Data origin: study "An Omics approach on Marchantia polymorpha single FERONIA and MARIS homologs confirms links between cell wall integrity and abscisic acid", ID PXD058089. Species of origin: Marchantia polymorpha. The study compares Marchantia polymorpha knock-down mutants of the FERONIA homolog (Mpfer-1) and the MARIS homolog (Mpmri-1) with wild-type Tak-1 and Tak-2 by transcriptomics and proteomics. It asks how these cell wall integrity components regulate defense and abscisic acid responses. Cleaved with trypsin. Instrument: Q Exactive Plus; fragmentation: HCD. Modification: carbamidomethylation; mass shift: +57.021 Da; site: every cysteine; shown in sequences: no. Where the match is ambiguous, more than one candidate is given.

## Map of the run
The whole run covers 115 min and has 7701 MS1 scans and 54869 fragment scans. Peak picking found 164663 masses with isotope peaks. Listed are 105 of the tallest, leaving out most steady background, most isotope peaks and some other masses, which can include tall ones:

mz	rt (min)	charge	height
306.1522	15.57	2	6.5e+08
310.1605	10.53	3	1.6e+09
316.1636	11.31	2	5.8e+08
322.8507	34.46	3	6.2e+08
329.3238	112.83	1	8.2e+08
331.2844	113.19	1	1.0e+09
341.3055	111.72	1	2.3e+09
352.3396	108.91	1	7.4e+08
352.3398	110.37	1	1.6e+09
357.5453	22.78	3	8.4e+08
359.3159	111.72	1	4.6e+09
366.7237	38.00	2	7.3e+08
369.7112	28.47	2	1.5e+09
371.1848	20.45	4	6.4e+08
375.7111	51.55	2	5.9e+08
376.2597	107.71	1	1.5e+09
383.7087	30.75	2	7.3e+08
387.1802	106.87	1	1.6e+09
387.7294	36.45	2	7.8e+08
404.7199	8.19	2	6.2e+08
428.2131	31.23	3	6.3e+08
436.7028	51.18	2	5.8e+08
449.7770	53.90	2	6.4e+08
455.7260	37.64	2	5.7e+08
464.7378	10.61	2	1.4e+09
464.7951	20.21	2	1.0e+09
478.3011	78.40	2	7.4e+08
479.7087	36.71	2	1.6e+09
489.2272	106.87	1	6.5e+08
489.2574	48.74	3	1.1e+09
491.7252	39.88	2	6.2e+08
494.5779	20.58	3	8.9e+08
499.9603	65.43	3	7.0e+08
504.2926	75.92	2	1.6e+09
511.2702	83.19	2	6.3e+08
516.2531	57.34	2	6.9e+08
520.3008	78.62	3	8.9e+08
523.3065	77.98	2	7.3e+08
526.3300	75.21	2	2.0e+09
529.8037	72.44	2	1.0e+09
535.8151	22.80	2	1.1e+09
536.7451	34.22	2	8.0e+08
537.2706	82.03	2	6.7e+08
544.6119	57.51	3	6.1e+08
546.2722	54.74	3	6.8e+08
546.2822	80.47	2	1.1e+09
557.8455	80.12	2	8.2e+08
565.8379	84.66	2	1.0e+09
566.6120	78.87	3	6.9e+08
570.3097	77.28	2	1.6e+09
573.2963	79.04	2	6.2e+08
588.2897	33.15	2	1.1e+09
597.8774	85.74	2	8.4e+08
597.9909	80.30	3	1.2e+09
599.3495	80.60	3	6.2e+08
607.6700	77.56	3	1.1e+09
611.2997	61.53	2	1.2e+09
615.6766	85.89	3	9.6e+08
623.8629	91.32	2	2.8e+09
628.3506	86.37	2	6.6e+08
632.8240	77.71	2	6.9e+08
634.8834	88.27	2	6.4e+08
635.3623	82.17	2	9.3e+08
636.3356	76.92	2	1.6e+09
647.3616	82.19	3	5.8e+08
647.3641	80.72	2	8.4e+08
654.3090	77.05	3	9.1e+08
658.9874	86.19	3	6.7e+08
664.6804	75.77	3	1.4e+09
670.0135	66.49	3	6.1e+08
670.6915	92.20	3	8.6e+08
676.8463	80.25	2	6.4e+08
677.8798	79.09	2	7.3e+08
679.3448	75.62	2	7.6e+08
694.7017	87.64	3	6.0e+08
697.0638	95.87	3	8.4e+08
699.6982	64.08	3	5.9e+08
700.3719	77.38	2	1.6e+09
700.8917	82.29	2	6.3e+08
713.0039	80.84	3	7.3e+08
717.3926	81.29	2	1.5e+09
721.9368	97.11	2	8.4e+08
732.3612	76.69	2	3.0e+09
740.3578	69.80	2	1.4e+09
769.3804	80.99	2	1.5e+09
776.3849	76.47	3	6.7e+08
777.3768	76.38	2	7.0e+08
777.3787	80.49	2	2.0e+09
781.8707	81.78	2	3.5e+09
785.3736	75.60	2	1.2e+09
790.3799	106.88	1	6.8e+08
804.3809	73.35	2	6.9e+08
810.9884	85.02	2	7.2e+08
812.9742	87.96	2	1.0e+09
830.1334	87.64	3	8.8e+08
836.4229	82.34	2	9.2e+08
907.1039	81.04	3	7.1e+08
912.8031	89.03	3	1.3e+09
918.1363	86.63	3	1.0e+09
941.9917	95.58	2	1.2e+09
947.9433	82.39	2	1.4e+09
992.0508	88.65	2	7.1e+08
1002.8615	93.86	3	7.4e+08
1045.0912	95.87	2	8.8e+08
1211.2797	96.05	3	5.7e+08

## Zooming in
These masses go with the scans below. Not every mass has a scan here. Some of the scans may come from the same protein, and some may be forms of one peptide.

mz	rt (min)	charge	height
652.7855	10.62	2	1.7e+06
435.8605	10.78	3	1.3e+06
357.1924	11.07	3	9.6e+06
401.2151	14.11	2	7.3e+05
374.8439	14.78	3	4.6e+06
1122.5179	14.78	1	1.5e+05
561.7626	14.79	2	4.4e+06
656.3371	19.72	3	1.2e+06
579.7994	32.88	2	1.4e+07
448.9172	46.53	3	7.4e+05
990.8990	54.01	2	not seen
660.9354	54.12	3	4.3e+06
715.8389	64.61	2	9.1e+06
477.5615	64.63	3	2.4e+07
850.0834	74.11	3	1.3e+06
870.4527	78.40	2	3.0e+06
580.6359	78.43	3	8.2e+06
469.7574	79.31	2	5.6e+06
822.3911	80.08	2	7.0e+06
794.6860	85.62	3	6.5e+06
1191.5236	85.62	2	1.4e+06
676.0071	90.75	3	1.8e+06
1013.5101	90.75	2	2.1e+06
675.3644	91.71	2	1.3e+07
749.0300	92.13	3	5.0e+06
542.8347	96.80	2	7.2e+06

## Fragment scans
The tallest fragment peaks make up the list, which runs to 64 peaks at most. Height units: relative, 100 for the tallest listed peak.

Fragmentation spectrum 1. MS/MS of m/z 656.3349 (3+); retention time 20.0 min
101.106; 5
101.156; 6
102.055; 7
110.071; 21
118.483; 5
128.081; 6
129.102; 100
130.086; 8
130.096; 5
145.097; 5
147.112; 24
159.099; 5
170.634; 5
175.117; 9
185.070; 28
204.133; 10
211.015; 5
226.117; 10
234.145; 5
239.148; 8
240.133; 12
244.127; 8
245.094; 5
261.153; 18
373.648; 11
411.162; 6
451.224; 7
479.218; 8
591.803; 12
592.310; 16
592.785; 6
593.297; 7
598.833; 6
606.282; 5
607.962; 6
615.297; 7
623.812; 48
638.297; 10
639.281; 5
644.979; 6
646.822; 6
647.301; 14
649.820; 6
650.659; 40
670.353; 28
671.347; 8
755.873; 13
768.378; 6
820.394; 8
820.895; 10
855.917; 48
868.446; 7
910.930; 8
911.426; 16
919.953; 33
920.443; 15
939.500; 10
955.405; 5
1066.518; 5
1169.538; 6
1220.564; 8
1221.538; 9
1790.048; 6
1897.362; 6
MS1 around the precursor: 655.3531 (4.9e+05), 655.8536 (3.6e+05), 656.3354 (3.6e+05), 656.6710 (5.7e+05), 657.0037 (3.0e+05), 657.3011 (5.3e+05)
Assigned peaks: {"y1 +K": 147.112, "y2 +G": 204.133, "y3 +G": 261.153, "y7": 670.353, "y15(2+)": 755.873, "y16(2+) +E": 820.394, "y17(2+) +A": 855.917, "y18(2+) +Q": 919.953, "b8(2+)": 451.224, "b11(2+) +PEG": 592.785, "b18(2+)": 910.930, "y1-H2O": 129.102, "y1-NH3": 130.086, "y3-NH3": 244.127, "y13-NH3(2+)": 646.822, "y18-NH3(2+)": 911.426, "b2-H2O": 239.148, "b2-NH3": 240.133, "a1": 101.106, "parent-NH3(3+)": 650.659, "Imm-E": 102.055, "y16(2+) isotope": 820.895}
Interpretation: KQAENSSRPEGLPPSQGGK (99%)
From: Arf-GAP domain-containing protein (AXG93_411s1150, A0A176VFM5)

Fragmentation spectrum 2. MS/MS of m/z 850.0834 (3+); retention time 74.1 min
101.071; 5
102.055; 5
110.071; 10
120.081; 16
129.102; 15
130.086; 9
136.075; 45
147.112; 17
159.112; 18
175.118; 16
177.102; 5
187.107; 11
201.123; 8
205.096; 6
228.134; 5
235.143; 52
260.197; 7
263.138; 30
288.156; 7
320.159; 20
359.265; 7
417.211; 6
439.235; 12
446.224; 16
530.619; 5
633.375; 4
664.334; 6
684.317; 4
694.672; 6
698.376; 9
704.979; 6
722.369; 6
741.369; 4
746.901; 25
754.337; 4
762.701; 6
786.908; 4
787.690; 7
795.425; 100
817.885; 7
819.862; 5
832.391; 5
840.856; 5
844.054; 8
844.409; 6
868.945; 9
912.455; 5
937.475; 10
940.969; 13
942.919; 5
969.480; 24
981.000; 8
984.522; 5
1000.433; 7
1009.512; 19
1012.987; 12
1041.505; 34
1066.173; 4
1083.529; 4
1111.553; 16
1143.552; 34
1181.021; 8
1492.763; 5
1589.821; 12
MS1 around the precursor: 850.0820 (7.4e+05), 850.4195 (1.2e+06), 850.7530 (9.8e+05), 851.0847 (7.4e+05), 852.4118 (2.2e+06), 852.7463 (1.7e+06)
Assigned peaks: {"y1 +K": 147.112, "y2 +L": 260.197, "y3 +V": 359.265, "y10": 984.522, "y14(2+)": 698.376, "y15(2+) +P": 746.901, "y16(2+) +P": 795.425, "y17(2+) +M(+15.99)": 868.945, "y18(2+) +S": 912.455, "y19(2+) +G": 940.969, "y20(2+) +G": 969.480, "y21(2+) +S": 1012.987, "y22(2+) +G": 1041.505, "y24(2+) +GF": 1143.552, "y24(3+)": 762.701, "b2 +YV": 263.138, "b3 +G": 320.159, "y1-H2O": 129.102, "y1-NH3": 130.086, "y16-NH3(2+)": 786.908, "y20-CH4SO(2+)": 937.475, "y21-CH4SO(2+)": 981.000, "y22-CH4SO(2+)": 1009.512, "y24-CH4SO(2+)": 1111.553, "a2": 235.143, "parent-NH3(3+)": 844.409, "int(GF-CO)": 177.102, "int(GF)": 205.096, "Imm-F": 120.081, "Imm-Y": 136.075}
Interpretation: YVGFGSGGSM(+15.99)PPPASRPPAMGGDVLK (99%)
From: Arf-GAP domain-containing protein (AXG93_411s1150, A0A176VFM5)

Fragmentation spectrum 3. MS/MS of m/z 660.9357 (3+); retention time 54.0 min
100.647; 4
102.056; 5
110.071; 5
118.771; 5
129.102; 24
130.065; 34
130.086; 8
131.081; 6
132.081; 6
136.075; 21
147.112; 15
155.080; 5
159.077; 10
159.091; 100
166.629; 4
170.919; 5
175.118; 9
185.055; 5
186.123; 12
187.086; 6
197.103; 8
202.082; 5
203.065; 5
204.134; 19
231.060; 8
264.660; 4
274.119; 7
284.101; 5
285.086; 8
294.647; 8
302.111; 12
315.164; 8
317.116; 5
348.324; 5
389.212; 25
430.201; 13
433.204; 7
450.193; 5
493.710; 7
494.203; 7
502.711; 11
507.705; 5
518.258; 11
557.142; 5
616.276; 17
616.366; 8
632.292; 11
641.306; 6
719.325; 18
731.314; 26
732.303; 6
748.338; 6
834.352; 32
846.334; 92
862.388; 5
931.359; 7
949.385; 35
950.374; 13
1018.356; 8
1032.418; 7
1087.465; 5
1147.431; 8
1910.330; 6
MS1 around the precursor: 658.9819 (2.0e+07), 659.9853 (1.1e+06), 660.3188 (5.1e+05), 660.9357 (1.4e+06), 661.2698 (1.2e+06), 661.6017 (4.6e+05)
Assigned peaks: {"y1 +K": 147.112, "y2 +G": 204.134, "y4 +GQ": 389.212, "y5 +E": 518.258, "y6 +N": 632.292, "y7 +S": 719.325, "y8 +D": 834.352, "y9 +D": 949.385, "b4": 430.201, "b5 +W": 616.276, "b6 +D": 731.314, "b7 +D": 846.334, "b8 +W": 1032.418, "b9 +D": 1147.431, "y1-H2O": 129.102, "y1-NH3": 130.086, "y2-H2O": 186.123, "y3-NH3": 315.164, "y9-H2O": 931.359, "b2-NH3": 197.103, "b8-H2O(2+)": 507.705, "int(DS-H2O)": 185.055, "int(SN)": 202.082, "int(DS)": 203.065, "int(DD)": 231.060, "int(SW)": 274.119, "int(WD)": 302.111, "Imm-E": 102.056, "Imm-W": 159.091}
Interpretation: GRESWDDWDDSNEGQGK (99%)
From: Arf-GAP domain-containing protein (AXG93_411s1150, A0A176VFM5)

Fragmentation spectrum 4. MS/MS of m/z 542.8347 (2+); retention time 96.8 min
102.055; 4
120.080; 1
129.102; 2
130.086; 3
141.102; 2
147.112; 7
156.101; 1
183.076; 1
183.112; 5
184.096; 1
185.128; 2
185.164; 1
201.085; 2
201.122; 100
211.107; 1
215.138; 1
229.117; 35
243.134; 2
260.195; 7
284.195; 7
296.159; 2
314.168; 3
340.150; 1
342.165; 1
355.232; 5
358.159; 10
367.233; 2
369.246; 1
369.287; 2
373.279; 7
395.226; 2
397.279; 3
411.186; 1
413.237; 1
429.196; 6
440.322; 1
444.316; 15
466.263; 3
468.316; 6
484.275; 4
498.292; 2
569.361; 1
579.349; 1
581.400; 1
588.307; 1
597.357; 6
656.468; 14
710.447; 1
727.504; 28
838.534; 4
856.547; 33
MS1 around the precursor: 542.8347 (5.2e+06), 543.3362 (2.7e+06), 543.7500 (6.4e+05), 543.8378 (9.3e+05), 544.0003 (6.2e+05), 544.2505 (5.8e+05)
Assigned peaks: {"y1 +K": 147.112, "y2 +I": 260.195, "y3 +L": 373.279, "y4 +A": 444.316, "y6 +LV": 656.468, "y7 +A": 727.504, "y8 +E": 856.547, "b2 +DL": 229.117, "b3 +E": 358.159, "b4 +A": 429.196, "y1-H2O": 129.102, "y1-NH3": 130.086, "y8-H2O": 838.534, "b2-H2O": 211.107, "b3-H2O": 340.150, "b4-H2O": 411.186, "a2": 201.122, "int(EA-H2O)": 183.076, "int(AL)": 185.128, "int(EA)": 201.085, "int(LE-CO)": 215.138, "int(LE)": 243.134, "int(ALV)": 284.195, "int(LEA-H2O)": 296.159, "int(LEA)": 314.168, "int(ALVA)": 355.232, "int(LVAL)": 397.279, "int(EALV)": 413.237, "Imm-E": 102.055}
Interpretation: DLEALVALIK (99%)
From: Glycosyltransferase (AXG93_523s1000, A0A176VW66)

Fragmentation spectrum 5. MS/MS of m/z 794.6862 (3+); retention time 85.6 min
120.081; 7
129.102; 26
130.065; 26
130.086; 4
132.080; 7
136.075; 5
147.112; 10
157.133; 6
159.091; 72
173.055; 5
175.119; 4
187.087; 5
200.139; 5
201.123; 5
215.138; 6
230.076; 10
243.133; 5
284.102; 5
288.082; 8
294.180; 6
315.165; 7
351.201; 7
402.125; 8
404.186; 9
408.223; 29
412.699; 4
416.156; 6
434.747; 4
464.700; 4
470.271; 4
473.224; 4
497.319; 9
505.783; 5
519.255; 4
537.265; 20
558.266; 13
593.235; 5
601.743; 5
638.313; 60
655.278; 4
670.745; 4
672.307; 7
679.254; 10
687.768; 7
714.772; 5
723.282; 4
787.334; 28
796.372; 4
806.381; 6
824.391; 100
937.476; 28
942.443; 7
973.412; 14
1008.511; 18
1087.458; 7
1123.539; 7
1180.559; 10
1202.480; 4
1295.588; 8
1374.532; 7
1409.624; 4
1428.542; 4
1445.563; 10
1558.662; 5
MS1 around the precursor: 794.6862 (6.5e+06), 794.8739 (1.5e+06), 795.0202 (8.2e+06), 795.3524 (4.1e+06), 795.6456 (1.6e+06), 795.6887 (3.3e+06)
Assigned peaks: {"y1 +K": 147.112, "y2 +F": 294.180, "y3 +G": 351.201, "y4 +G": 408.223, "y5 +E": 537.265, "y6 +T": 638.313, "y7 +W": 824.391, "y7(2+)": 412.699, "y8 +L": 937.476, "y9 +A": 1008.511, "y10 +D": 1123.539, "y11 +G": 1180.559, "y12 +D": 1295.588, "y13 +N": 1409.624, "b2 +KA": 200.139, "b3 +D": 315.165, "b5 +GW": 558.266, "b6 +N": 672.307, "b7 +D": 787.334, "b8 +W": 973.412, "b9 +N": 1087.458, "b10 +D": 1202.480, "b10(2+)": 601.743, "b12 +GD": 1374.532, "b12(2+)": 687.768, "b13 +A": 1445.563, "b13(2+)": 723.282, "b14 +L": 1558.662, "y1-H2O": 129.102, "y1-NH3": 130.086, "y5-H2O": 519.255, "y7-H2O": 806.381, "y7-NH3(2+)": 404.186, "b6-NH3": 655.278, "b10-NH3(2+)": 593.235, "b12-NH3(2+)": 679.254, "b13-NH3": 1428.542, "b13-NH3(2+)": 714.772, "int(DG)": 173.055, "int(ND)": 230.076, "int(DGD)": 288.082, "int(NDGD)": 402.125, "int(WND)": 416.156, "Imm-F": 120.081, "Imm-W": 159.091}
Interpretation: KADGWNDWNDGDALWTEGGFK (99%)
From: Arf-GAP domain-containing protein (AXG93_411s1150, A0A176VFM5)

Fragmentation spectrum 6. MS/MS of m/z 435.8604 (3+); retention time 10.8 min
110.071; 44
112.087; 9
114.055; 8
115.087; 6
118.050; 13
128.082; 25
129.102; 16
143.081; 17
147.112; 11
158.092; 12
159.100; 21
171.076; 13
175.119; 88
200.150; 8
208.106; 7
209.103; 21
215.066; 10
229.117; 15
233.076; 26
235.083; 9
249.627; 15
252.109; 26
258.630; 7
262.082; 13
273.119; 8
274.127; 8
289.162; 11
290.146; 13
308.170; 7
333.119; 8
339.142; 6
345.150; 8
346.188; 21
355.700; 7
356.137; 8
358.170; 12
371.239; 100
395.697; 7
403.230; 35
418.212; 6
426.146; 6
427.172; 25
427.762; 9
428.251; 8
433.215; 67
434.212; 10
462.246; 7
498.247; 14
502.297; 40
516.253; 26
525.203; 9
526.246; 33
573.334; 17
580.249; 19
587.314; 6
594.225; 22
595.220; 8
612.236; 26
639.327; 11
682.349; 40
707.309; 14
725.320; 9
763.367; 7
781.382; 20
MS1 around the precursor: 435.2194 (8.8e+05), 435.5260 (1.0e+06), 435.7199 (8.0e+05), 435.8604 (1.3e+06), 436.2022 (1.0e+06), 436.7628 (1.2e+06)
Assigned peaks: {"y1 +R": 175.119, "y3 +GG": 289.162, "y5 +SG": 433.215, "y6 +M(+15.99)": 580.249, "b2 +NH": 252.109, "b3 +S": 339.142, "b5 +AD": 525.203, "b6 +S": 612.236, "b7 +L": 725.320, "y1-NH3": 158.092, "y5-H2O(2+)": 208.106, "y6-CH4SO": 516.253, "b2-NH3": 235.083, "b6-H2O": 594.225, "b7-H2O": 707.309, "Imm-H": 110.071, "Imm-R-NH3": 112.087}
Interpretation: NHSADSLM(+15.99)SGGGR as its M+1 isotope (99%)
From: Arf-GAP domain-containing protein (AXG93_411s1150, A0A176VFM5)

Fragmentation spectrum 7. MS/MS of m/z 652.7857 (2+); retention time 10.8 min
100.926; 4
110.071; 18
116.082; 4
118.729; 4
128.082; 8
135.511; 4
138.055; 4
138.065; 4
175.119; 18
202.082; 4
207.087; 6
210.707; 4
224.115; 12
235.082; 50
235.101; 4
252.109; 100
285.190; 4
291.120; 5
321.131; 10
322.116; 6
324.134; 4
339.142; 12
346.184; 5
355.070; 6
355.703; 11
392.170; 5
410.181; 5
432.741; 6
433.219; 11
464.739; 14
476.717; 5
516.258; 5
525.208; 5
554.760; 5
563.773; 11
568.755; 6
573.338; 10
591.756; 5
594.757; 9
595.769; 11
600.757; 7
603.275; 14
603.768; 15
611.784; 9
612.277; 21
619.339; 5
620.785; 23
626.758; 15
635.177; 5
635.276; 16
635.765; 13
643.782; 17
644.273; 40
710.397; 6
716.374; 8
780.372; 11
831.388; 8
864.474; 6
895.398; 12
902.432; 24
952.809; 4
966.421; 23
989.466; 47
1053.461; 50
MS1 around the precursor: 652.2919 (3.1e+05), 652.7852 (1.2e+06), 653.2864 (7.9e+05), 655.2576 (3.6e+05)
Assigned peaks: {"y1 +R": 175.119, "y4 +GGG": 346.184, "y5 +S": 433.219, "y8 +SLM(+15.99)": 780.372, "y9 +D": 895.398, "y10 +A": 966.421, "y11 +S": 1053.461, "y12(2+) +H": 595.769, "b2 +NH": 252.109, "b3 +S": 339.142, "b4 +A": 410.181, "b5 +D": 525.208, "y6-CH4SO": 516.258, "y8-CH4SO": 716.374, "y10-CH4SO": 902.432, "y11-CH4SO": 989.466, "b2-NH3": 235.082, "b3-H2O": 321.131, "b3-NH3": 322.116, "b4-H2O": 392.170, "a2": 224.115, "parent-CH4SO(2+)": 620.785, "parent-H2O(2+)": 643.782, "parent-NH3(2+)": 644.273, "int(SGG)": 202.082, "Imm-H": 110.071}
Interpretation: NHSADSLM(+15.99)SGGGR (99%)
From: Arf-GAP domain-containing protein (AXG93_411s1150, A0A176VFM5)

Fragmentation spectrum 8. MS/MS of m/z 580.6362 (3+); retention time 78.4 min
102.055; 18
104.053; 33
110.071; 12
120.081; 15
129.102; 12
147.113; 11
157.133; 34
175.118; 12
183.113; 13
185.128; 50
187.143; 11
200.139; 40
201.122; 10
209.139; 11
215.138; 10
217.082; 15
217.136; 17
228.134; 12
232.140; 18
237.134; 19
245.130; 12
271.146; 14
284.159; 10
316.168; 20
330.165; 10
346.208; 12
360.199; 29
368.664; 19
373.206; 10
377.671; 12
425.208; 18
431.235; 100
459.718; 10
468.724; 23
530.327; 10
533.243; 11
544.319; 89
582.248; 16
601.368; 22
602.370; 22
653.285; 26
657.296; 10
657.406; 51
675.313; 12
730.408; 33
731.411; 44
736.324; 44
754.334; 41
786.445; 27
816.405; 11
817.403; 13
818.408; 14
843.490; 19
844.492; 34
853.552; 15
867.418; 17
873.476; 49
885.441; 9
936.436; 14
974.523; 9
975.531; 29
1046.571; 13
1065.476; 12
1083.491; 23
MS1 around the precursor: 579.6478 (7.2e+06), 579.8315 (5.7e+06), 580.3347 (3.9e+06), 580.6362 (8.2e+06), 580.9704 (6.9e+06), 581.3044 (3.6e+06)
Assigned peaks: {"y1 +R": 175.118, "y2 +G": 232.140, "y3 +Q": 360.199, "y4 +A": 431.235, "y5 +L": 544.319, "y6 +L": 657.406, "y7 +E": 786.445, "y8 +S": 873.476, "b2 +HV": 237.134, "b5 +TDE": 582.248, "b6 +A": 653.285, "b7 +T": 754.334, "b7(2+)": 377.671, "b8 +L": 867.418, "b10 +SE": 1083.491, "b7-H2O": 736.324, "b7-H2O(2+)": 368.664, "b8-H2O(2+)": 425.208, "b9-H2O": 936.436, "b9-H2O(2+)": 468.724, "b10-H2O": 1065.476, "b10-H2O(2+)": 533.243, "a2": 209.139, "int(VT-H2O)": 183.113, "int(TL-CO)": 187.143, "int(VT)": 201.122, "int(TL)": 215.138, "int(TD)": 217.082, "int(LSE)": 330.165, "int(ATLS)": 373.206, "Imm-E": 102.055, "Imm-H": 110.071}
Interpretation: HVTDEATLSELLAQGR (99%)
From: Complex 1 LYR protein domain-containing protein (AXG93_3911s1440, A0A176W4J8)
Probably co-isolated: LAMLEAALQAK (2+), giving y1 147.113, b2 185.128, b3 316.168, y3 346.208, y5 530.327, y6 601.368, y7 730.408, y8 843.490

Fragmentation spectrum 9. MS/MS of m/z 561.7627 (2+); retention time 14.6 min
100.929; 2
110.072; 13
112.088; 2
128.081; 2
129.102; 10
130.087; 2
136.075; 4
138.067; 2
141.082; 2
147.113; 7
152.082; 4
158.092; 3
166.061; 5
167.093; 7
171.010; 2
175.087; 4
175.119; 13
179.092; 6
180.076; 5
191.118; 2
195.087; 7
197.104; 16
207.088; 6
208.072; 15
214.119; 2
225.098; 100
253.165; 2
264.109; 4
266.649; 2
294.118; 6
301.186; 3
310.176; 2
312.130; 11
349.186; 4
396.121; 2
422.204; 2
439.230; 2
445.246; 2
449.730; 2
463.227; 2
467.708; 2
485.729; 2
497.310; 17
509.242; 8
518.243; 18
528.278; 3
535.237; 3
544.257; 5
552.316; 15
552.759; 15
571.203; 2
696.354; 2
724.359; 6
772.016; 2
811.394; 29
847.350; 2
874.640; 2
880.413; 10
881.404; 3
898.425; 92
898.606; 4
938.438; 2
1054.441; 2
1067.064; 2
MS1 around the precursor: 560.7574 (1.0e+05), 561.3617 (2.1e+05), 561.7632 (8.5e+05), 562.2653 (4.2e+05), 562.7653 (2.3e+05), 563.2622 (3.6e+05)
Assigned peaks: {"y1 +R": 175.119, "y3 +YT": 439.230, "y4 +I": 552.316, "y6 +GD": 724.359, "y7 +S": 811.394, "y8 +S": 898.425, "y9(2+) +H": 518.243, "b2 +SH": 225.098, "b3 +S": 312.130, "b6 +SGD": 571.203, "b8 +IY": 847.350, "y1-NH3": 158.092, "y3-NH3": 422.204, "y8-H2O": 880.413, "y8-NH3": 881.404, "y9-H2O(2+)": 509.242, "b2-H2O": 207.088, "b3-H2O": 294.118, "a2": 197.104, "parent-H2O(2+)": 552.759, "Imm-H": 110.072, "Imm-R-NH3": 112.088, "Imm-Y": 136.075}
Interpretation: SHSSGDIYTR (99%)
From: Arf-GAP domain-containing protein (AXG93_411s1150, A0A176VFM5)

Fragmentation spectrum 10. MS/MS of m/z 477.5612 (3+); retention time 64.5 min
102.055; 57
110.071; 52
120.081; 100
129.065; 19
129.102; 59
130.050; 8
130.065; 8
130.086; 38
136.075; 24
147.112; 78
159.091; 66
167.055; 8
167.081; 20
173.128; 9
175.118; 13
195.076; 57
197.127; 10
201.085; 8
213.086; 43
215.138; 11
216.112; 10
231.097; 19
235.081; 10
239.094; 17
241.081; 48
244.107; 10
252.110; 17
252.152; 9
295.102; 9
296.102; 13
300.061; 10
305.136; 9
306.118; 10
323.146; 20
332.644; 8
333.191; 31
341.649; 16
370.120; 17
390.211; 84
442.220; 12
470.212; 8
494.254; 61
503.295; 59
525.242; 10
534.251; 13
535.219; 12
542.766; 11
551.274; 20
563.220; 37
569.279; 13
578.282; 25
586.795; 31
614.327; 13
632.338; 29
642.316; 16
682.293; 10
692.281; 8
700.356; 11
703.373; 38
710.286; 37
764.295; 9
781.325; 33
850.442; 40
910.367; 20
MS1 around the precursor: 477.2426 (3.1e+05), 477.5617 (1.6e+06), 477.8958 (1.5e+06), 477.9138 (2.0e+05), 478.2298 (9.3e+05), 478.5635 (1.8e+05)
Assigned peaks: {"y1 +K": 147.112, "y2 +W": 333.191, "y3 +G": 390.211, "y4 +L": 503.295, "y4(2+)": 252.152, "y5 +E": 632.338, "y6 +A": 703.373, "y7 +F": 850.442, "y8(2+) +H": 494.254, "y9(2+) +N": 551.274, "y10(2+) +A": 586.795, "y1-H2O": 129.102, "y1-NH3": 130.086, "y5-H2O": 614.327, "y9-NH3(2+)": 542.766, "y10-NH3(2+)": 578.282, "y11-H2O(2+)": 642.316, "b2-H2O": 241.081, "b5-H2O": 563.220, "b6-H2O": 710.286, "b7-H2O": 781.325, "b8-H2O": 910.367, "a1": 102.055, "a2": 231.097, "int(EA)": 201.085, "int(GW-CO)": 216.112, "int(GW)": 244.107, "int(NH)": 252.110, "int(ANH)": 323.146, "int(ANHF)": 470.212, "Imm-H": 110.071, "Imm-F": 120.081, "Imm-W": 159.091}
Interpretation: EEANHFAELGWK (99%)
From: VOC domain-containing protein (AXG93_1409s1000, A0A176WJK1)

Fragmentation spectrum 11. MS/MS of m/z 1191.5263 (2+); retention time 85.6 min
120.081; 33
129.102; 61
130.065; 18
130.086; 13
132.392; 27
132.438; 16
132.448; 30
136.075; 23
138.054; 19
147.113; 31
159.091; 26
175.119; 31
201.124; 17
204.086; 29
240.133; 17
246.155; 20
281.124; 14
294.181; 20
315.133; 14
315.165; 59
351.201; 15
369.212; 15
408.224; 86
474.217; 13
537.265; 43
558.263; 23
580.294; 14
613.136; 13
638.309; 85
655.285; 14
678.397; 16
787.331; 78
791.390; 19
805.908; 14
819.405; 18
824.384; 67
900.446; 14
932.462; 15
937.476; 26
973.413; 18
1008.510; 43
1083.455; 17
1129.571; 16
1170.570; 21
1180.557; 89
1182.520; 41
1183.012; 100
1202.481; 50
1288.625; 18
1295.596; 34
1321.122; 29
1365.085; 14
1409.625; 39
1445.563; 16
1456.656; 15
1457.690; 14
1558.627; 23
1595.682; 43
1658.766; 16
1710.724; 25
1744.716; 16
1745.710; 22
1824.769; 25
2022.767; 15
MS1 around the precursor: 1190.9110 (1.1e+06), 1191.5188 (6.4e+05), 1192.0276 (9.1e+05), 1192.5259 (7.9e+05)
The same neutral mass as scan 5, at another charge and at about the same time. Recurring here: scan 5's y5, y6, y7, y8, y9, y11, y12 and y13.
Assigned peaks: {"y1 +K": 147.113, "y2 +F": 294.181, "y3 +G": 351.201, "y4 +G": 408.224, "y5 +E": 537.265, "y6 +T": 638.309, "y7 +W": 824.384, "y8 +L": 937.476, "y9 +A": 1008.510, "y11 +GD": 1180.557, "y12 +D": 1295.596, "y13 +N": 1409.625, "y14 +W": 1595.682, "y15 +D": 1710.724, "y16 +N": 1824.769, "b3 +KAD": 315.165, "b5 +GW": 558.263, "b7 +ND": 787.331, "b8 +W": 973.413, "b10 +ND": 1202.481, "b13 +GDA": 1445.563, "b14 +L": 1558.627, "b15 +W": 1744.716, "y1-H2O": 129.102, "y1-NH3": 130.086, "y19-NH3(2+)": 1083.455, "b6-NH3": 655.285, "parent-H2O(2+)": 1182.520, "parent-NH3(2+)": 1183.012, "Imm-F": 120.081, "Imm-W": 159.091, "b15 isotope": 1745.710}
Interpretation: KADGWNDWNDGDALWTEGGFK (99%)
From: Arf-GAP domain-containing protein (AXG93_411s1150, A0A176VFM5)

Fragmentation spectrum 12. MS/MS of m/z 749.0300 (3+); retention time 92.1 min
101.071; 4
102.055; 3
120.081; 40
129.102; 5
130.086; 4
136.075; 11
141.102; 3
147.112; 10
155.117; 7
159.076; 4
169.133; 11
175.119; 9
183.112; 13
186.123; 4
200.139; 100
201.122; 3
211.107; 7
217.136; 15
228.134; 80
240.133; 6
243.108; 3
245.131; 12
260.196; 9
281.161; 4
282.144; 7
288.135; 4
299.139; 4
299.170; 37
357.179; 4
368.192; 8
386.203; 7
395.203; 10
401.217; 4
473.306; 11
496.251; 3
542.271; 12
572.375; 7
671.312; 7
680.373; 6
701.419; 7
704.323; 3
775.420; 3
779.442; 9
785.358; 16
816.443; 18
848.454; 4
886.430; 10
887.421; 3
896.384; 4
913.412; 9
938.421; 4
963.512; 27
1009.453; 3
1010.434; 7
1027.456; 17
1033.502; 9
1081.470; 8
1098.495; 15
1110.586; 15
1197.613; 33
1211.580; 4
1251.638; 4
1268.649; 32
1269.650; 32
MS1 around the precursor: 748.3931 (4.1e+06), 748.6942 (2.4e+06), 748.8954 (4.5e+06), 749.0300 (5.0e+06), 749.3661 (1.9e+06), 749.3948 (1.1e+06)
Assigned peaks: {"y1 +R": 175.119, "y3 +GY": 395.203, "y4 +F": 542.271, "y5 +E": 671.312, "y6 +N": 785.358, "y7 +Q": 913.412, "y8 +N": 1027.456, "y9 +A": 1098.495, "y10 +L": 1211.580, "b2 +LM": 245.131, "b8": 886.430, "b9 +F": 1033.502, "y7-NH3": 896.384, "y8-H2O": 1009.453, "y8-NH3": 1010.434, "y9-NH3": 1081.470, "a2": 217.136, "int(LAN)": 299.170, "int(VEQ)": 357.179, "Imm-Q": 101.071, "Imm-E": 102.055, "Imm-F": 120.081, "Imm-Y": 136.075}
Interpretation: LMVEQVDAFLANQNEFGYR as its M+1 isotope (99%)
From: VOC domain-containing protein (AXG93_1409s1000, A0A176WJK1)

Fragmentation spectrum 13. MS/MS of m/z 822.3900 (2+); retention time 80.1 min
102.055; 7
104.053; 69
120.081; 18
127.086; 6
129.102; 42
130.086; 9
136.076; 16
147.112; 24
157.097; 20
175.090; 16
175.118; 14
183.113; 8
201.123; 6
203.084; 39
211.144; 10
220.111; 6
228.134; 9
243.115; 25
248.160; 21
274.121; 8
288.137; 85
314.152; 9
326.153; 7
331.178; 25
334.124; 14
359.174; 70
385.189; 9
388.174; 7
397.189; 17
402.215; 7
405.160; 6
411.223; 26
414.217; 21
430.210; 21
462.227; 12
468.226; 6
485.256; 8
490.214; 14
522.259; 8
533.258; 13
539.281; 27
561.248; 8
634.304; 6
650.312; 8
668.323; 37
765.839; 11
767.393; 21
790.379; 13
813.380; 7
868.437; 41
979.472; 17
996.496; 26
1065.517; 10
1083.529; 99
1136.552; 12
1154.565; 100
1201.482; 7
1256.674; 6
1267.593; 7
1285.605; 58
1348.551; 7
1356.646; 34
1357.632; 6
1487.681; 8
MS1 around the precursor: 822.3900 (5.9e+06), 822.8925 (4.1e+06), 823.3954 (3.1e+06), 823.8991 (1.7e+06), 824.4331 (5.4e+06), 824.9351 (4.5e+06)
Assigned peaks: {"y1 +K": 147.112, "y2 +T": 248.160, "y3 +Y": 411.223, "y4 +Q": 539.281, "y5 +E": 668.323, "y6 +V": 767.393, "y7 +T": 868.437, "y8 +Q": 996.496, "y9 +S": 1083.529, "y10 +A": 1154.565, "y11 +M": 1285.605, "y12 +A": 1356.646, "y13 +M": 1487.681, "b2 +GV": 157.097, "b3 +M": 288.137, "b4 +A": 359.174, "b5 +M": 490.214, "b6 +A": 561.248, "y1-NH3": 130.086, "y4-NH3": 522.259, "y5-H2O": 650.312, "y8-NH3": 979.472, "y9-H2O": 1065.517, "y9-H2O(2+)": 533.258, "y10-H2O": 1136.552, "y11-H2O": 1267.593, "y11-H2O(2+)": 634.304, "a2": 129.102, "a4": 331.178, "parent-H2O(2+)": 813.380, "int(MA-CO)": 175.090, "int(TV-H2O)": 183.113, "int(TV)": 201.123, "int(MA)": 203.084, "int(AMA)": 274.121, "int(MAM)": 334.124, "int(MAMA)": 405.160, "Imm-E": 102.055, "Imm-M": 104.053, "Imm-Y": 136.076}
Interpretation: GVMAMASQTVEQYTK (99%)
From: Arf-GAP domain-containing protein (AXG93_411s1150, A0A176VFM5)

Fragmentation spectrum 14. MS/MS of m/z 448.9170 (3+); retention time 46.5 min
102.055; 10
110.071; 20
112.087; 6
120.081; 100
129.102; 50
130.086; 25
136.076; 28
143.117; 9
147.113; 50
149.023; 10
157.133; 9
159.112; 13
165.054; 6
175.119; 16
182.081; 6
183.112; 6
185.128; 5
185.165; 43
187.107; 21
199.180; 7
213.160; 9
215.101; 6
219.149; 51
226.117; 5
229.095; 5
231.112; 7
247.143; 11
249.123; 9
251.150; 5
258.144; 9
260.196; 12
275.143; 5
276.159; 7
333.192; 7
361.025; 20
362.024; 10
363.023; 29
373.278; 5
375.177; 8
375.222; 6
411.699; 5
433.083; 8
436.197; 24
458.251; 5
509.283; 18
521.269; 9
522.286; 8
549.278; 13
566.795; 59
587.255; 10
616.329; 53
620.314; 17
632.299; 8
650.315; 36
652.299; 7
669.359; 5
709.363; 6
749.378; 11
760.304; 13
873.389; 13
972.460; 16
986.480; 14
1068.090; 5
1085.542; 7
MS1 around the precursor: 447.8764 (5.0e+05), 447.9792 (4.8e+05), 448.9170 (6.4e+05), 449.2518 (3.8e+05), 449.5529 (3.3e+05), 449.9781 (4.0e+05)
Assigned peaks: {"y1 +K": 147.113, "y2 +L": 260.196, "y3 +L": 373.278, "y8(2+)": 509.283, "y9(2+) +D": 566.795, "y10(2+) +V": 616.329, "b2 +IV": 213.160, "b8": 972.460, "b9 +L": 1085.542, "y1-H2O": 129.102, "y1-NH3": 130.086, "a2": 185.165, "Imm-E": 102.055, "Imm-R-NH3": 112.087}
Interpretation: IVDTEREELLK (99%)
From: CID domain-containing protein (MARPO_0131s0010, A0A2R6W844)

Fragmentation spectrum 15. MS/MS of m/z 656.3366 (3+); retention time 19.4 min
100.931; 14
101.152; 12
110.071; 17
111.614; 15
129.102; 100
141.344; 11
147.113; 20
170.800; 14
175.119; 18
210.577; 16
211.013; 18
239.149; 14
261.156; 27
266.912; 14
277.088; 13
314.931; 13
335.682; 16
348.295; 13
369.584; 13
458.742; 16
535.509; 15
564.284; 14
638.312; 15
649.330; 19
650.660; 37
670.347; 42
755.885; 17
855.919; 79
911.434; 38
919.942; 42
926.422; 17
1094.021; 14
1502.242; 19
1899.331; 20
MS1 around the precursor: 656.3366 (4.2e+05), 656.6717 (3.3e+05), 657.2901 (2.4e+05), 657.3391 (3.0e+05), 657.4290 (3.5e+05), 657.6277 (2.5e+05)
Same precursor as scan 1. Shared peaks include scan 1's y1, y3, y7, y15(2+), y17(2+) and y18(2+).
Assigned peaks: {"y1 +K": 147.113, "y3 +GG": 261.156, "y7": 670.347, "y7(2+)": 335.682, "y15(2+)": 755.885, "y17(2+) +AE": 855.919, "y18(2+) +Q": 919.942, "b10(2+)": 564.284, "b12(2+) +GL": 649.330, "y1-H2O": 129.102, "y18-NH3(2+)": 911.434, "b2-H2O": 239.149, "parent-NH3(3+)": 650.660}
Interpretation: KQAENSSRPEGLPPSQGGK (90%)
From: Arf-GAP domain-containing protein (AXG93_411s1150, A0A176VFM5)

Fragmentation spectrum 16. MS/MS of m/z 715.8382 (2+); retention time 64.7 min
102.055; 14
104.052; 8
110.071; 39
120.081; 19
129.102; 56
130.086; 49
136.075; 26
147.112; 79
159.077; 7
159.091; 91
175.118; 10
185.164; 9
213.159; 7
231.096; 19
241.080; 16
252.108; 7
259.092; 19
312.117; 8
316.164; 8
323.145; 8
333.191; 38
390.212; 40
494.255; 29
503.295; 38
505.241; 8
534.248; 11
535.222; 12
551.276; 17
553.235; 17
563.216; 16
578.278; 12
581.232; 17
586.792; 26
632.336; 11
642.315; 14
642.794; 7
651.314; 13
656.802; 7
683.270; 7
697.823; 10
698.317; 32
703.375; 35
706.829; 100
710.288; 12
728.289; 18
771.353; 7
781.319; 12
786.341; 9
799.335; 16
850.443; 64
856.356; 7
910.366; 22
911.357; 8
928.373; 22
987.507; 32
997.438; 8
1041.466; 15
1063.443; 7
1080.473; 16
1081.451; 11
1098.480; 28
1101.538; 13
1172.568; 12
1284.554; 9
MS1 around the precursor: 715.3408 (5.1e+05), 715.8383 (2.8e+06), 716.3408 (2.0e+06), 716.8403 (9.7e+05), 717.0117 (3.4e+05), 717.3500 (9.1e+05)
The same neutral mass as scan 10, at another charge and at about the same time. Recurring here: that scan's y3, y4, y5, y6, y7, y8(2+), y9(2+) and y10(2+).
Assigned peaks: {"y1 +K": 147.112, "y2 +W": 333.191, "y3 +G": 390.212, "y4 +L": 503.295, "y5 +E": 632.336, "y6 +A": 703.375, "y7 +F": 850.443, "y8 +H": 987.507, "y8(2+)": 494.255, "y9 +N": 1101.538, "y9(2+)": 551.276, "y10 +A": 1172.568, "y10(2+)": 586.792, "y11(2+) +E": 651.314, "b2 +EE": 259.092, "b5 +ANH": 581.232, "b6 +F": 728.289, "b7 +A": 799.335, "b8 +E": 928.373, "b9 +L": 1041.466, "b10 +G": 1098.480, "b11 +W": 1284.554, "y1-H2O": 129.102, "y1-NH3": 130.086, "y2-NH3": 316.164, "y10-NH3(2+)": 578.278, "y11-H2O(2+)": 642.315, "b2-H2O": 241.080, "b3-H2O": 312.117, "b5-H2O": 563.216, "b6-H2O": 710.288, "b7-H2O": 781.319, "b8-H2O": 910.366, "b8-NH3": 911.357, "b10-H2O": 1080.473, "b10-NH3": 1081.451, "a1": 102.055, "a2": 231.096, "a5": 553.235, "parent-H2O(2+)": 706.829, "int(NH)": 252.108, "int(ANH)": 323.145, "Imm-H": 110.071, "Imm-F": 120.081, "Imm-W": 159.091}
Interpretation: EEANHFAELGWK (99%)
From: VOC domain-containing protein (AXG93_1409s1000, A0A176WJK1)

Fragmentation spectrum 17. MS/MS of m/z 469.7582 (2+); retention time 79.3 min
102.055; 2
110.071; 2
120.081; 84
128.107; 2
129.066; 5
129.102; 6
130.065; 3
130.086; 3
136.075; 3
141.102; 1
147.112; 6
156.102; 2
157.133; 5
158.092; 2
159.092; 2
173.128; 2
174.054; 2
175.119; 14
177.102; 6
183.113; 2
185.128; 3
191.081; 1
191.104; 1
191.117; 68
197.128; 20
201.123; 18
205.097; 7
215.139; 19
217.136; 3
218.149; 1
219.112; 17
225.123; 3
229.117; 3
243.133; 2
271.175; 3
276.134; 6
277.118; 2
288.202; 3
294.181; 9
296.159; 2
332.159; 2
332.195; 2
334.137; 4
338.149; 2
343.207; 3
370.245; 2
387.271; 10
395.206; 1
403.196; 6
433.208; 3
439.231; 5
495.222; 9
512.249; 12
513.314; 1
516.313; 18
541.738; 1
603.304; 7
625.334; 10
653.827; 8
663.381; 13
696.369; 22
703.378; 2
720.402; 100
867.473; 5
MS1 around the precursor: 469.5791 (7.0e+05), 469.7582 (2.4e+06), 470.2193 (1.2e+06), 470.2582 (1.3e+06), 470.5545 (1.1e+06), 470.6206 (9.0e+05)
Assigned peaks: {"y1 +R": 175.119, "y2 +L": 288.202, "y3 +V": 387.271, "y4 +E": 516.313, "y5 +F": 663.381, "y5(2+)": 332.195, "y6 +G": 720.402, "y7 +F": 867.473, "b2 +AF": 219.112, "b3 +G": 276.134, "y1-NH3": 158.092, "y2-NH3": 271.175, "y3-NH3": 370.245, "y6-NH3": 703.378, "a2": 191.117, "int(FG-CO)": 177.102, "int(EV-CO)": 201.123, "int(FG)": 205.097, "int(EV)": 229.117, "int(FE)": 277.118, "int(GFE)": 334.137, "int(GFEV)": 433.208, "Imm-E": 102.055, "Imm-F": 120.081}
Interpretation: AFGFEVLR (99%)
From: VOC domain-containing protein (AXG93_1409s1000, A0A176WJK1)

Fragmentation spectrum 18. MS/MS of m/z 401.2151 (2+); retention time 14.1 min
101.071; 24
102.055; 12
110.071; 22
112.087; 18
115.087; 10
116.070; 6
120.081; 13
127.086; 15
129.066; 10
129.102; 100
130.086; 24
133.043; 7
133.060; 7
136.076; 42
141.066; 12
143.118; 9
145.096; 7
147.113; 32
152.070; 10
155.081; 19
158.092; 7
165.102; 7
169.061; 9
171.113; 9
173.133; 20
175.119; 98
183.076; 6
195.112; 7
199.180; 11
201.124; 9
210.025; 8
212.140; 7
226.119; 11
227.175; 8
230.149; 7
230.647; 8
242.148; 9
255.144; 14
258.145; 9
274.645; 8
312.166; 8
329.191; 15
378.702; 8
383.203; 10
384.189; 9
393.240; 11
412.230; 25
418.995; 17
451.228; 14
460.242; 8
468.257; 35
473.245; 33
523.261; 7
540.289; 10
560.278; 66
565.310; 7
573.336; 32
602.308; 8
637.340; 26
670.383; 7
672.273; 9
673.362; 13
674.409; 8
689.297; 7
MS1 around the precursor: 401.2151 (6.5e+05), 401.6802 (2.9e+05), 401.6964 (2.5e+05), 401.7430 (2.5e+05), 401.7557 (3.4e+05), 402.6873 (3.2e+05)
Assigned peaks: {"y1 +R": 175.119, "y3 +GP": 329.191, "y5 +GS": 473.245, "y6 +S": 560.278, "y7 +L": 673.362, "b2 +GA": 129.066, "b3 +L": 242.148, "y1-NH3": 158.092, "y2-NH3": 255.144, "y3-NH3": 312.166, "a2": 101.071, "int(LSG)": 258.145, "Imm-R-NH3": 112.087}
Interpretation: GALSGSGPR (98%)
From: CID domain-containing protein (MARPO_0131s0010, A0A2R6W844)

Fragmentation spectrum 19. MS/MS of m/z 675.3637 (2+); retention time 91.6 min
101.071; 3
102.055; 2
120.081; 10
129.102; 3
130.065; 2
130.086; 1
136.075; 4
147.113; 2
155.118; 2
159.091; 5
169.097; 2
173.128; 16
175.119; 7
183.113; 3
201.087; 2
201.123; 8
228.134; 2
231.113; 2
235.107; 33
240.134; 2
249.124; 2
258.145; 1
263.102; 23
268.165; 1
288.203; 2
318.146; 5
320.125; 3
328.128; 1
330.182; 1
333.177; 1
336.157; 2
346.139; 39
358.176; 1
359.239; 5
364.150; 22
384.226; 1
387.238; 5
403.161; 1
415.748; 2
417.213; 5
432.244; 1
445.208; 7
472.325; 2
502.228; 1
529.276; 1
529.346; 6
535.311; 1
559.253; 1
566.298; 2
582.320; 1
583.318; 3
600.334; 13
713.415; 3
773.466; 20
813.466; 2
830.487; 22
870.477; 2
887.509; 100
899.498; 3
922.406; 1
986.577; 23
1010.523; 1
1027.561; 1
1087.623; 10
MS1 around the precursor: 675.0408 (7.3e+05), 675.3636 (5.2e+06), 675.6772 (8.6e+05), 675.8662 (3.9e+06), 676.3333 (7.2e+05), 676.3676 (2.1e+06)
Assigned peaks: {"y1 +R": 175.119, "y2 +L": 288.203, "y3 +A": 359.239, "y4 +L": 472.325, "y5 +G": 529.346, "y7 +PF": 773.466, "y7(2+)": 387.238, "y8 +G": 830.487, "y8(2+)": 415.748, "y9 +G": 887.509, "y10 +V": 986.577, "y11 +T": 1087.623, "b2 +DF": 263.102, "b3 +T": 364.150, "y8-NH3": 813.466, "y9-NH3": 870.477, "y11-H2O(2+)": 535.311, "b3-H2O": 346.139, "b4-H2O": 445.208, "b5-H2O": 502.228, "b6-H2O": 559.253, "a2": 235.107, "a3": 336.157, "int(TV-CO)": 173.128, "int(TV-H2O)": 183.113, "int(TV)": 201.123, "int(FT-H2O)": 231.113, "int(TVG-H2O)": 240.134, "int(FT)": 249.124, "int(TVG)": 258.145, "Imm-F": 120.081}
Interpretation: DFTVGGPFGLALR (99%)
From: VOC domain-containing protein (AXG93_1409s1000, A0A176WJK1)

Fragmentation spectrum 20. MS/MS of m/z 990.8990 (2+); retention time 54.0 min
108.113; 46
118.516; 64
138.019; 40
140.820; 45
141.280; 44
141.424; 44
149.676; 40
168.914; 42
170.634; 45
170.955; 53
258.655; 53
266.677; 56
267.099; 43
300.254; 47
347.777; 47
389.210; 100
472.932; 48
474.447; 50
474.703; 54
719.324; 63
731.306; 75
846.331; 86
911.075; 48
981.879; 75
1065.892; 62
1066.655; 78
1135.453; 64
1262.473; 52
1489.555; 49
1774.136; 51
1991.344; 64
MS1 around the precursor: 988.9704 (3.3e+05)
Same neutral mass as scan 3, in a different charge state and at about the same time. The peaks in common include that scan's b6, b7, y4 and y7.
Assigned peaks: {"y4": 389.210, "y7 +SNE": 719.324, "y10 +WDD": 1135.453, "b6": 731.306, "b7 +D": 846.331, "b10 +WDD": 1262.473, "parent-H2O(2+)": 981.879}
Interpretation: GRESWDDWDDSNEGQGK (90%)
From: Arf-GAP domain-containing protein (AXG93_411s1150, A0A176VFM5)

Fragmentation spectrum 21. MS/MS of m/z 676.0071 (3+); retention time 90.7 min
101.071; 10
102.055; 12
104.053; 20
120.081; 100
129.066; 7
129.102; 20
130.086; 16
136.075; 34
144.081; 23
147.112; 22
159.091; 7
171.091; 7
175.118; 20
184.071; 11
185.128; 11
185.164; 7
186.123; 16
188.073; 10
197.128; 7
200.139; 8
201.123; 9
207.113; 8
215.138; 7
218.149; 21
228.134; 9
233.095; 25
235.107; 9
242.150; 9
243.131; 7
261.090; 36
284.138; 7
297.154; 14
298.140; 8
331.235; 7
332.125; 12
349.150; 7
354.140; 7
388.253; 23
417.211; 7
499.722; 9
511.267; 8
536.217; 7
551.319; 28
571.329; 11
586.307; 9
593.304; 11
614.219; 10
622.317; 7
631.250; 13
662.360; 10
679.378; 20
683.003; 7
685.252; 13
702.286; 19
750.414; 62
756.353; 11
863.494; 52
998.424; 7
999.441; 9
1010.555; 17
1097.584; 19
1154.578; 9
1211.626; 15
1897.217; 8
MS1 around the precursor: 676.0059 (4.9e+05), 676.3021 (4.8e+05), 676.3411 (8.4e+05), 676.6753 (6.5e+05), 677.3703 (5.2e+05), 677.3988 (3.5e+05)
Assigned peaks: {"y1 +K": 147.112, "y2 +A": 218.149, "y3 +I": 331.235, "y4 +G": 388.253, "y5 +Y": 551.319, "y6 +Q": 679.378, "y7 +A": 750.414, "y8 +L": 863.494, "y9 +F": 1010.555, "y10 +S": 1097.584, "y11 +N": 1211.626, "b2 +ME": 261.090, "b3 +A": 332.125, "b7": 631.250, "b8 +A": 702.286, "y1-H2O": 129.102, "y1-NH3": 130.086, "y2-H2O": 200.139, "y2-NH3": 201.123, "y6-NH3": 662.360, "b7-NH3": 614.219, "b8-NH3": 685.252, "b11-H2O": 998.424, "a2": 233.095, "int(AG)": 129.066, "int(AL)": 185.128, "int(SF-CO)": 207.113, "int(LN)": 228.134, "int(SF)": 235.107, "int(GIA)": 242.150, "int(NSF)": 349.150, "Imm-Q": 101.071, "Imm-E": 102.055, "Imm-M": 104.053, "Imm-F": 120.081, "Imm-Y": 136.075}
Interpretation: MEAGGNAALNSFLAQYGIAK (99%)
From: Arf-GAP domain-containing protein (AXG93_411s1150, A0A176VFM5)

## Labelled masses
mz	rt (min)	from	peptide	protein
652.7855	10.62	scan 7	NHSADSLM(+15.99)SGGGR	Arf-GAP domain-containing protein (A0A176VFM5)
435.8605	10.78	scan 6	NHSADSLM(+15.99)SGGGR as its M+1 isotope	Arf-GAP domain-containing protein (A0A176VFM5)
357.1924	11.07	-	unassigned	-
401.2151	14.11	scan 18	GALSGSGPR	CID domain-containing protein (A0A2R6W844)
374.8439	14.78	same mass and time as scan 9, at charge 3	SHSSGDIYTR	Arf-GAP domain-containing protein (A0A176VFM5)
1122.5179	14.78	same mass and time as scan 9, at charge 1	SHSSGDIYTR	Arf-GAP domain-containing protein (A0A176VFM5)
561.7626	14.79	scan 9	SHSSGDIYTR	Arf-GAP domain-containing protein (A0A176VFM5)
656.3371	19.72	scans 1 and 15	KQAENSSRPEGLPPSQGGK	Arf-GAP domain-containing protein (A0A176VFM5)
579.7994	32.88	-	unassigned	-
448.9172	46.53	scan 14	IVDTEREELLK	CID domain-containing protein (A0A2R6W844)
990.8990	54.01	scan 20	GRESWDDWDDSNEGQGK	Arf-GAP domain-containing protein (A0A176VFM5)
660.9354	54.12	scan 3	GRESWDDWDDSNEGQGK	Arf-GAP domain-containing protein (A0A176VFM5)
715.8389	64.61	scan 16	EEANHFAELGWK	VOC domain-containing protein (A0A176WJK1)
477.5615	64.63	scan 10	EEANHFAELGWK	VOC domain-containing protein (A0A176WJK1)
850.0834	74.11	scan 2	YVGFGSGGSM(+15.99)PPPASRPPAMGGDVLK	Arf-GAP domain-containing protein (A0A176VFM5)
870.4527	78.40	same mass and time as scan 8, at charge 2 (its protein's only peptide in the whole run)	HVTDEATLSELLAQGR	Complex 1 LYR protein domain-containing protein (A0A176W4J8) (rests on one peptide)
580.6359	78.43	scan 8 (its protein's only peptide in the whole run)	HVTDEATLSELLAQGR	Complex 1 LYR protein domain-containing protein (A0A176W4J8) (rests on one peptide)
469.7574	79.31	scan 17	AFGFEVLR	VOC domain-containing protein (A0A176WJK1)
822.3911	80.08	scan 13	GVMAMASQTVEQYTK	Arf-GAP domain-containing protein (A0A176VFM5)
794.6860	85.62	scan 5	KADGWNDWNDGDALWTEGGFK	Arf-GAP domain-containing protein (A0A176VFM5)
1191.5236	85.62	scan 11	KADGWNDWNDGDALWTEGGFK	Arf-GAP domain-containing protein (A0A176VFM5)
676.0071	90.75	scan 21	MEAGGNAALNSFLAQYGIAK	Arf-GAP domain-containing protein (A0A176VFM5)
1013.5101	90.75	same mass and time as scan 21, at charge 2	MEAGGNAALNSFLAQYGIAK	Arf-GAP domain-containing protein (A0A176VFM5)
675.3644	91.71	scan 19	DFTVGGPFGLALR	VOC domain-containing protein (A0A176WJK1)
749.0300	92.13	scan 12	LMVEQVDAFLANQNEFGYR as its M+1 isotope	VOC domain-containing protein (A0A176WJK1)
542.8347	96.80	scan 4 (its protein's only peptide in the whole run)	DLEALVALIK	Glycosyltransferase (A0A176VW66) (rests on one peptide)

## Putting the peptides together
- Scans 1, 2, 3, 5, 6, 7, 9, 11, 13, 15, 20 and 21: 8 peptides of Arf-GAP domain-containing protein (AXG93_411s1150, A0A176VFM5). These scans cover residues 75-94, 188-200, 205-214, 231-275, 347-361, 410-426 and 502-522 of its 522 residues.
- Scans 10, 12, 16, 17 and 19: 4 peptides of VOC domain-containing protein (AXG93_1409s1000, A0A176WJK1). These scans cover residues 43-62, 67-85 and 126-138 of its 145 residues.
- Scans 14 and 18: 2 peptides of CID domain-containing protein (MARPO_0131s0010, A0A2R6W844). These scans cover residues 142-152 and 616-624 of its 1412 residues.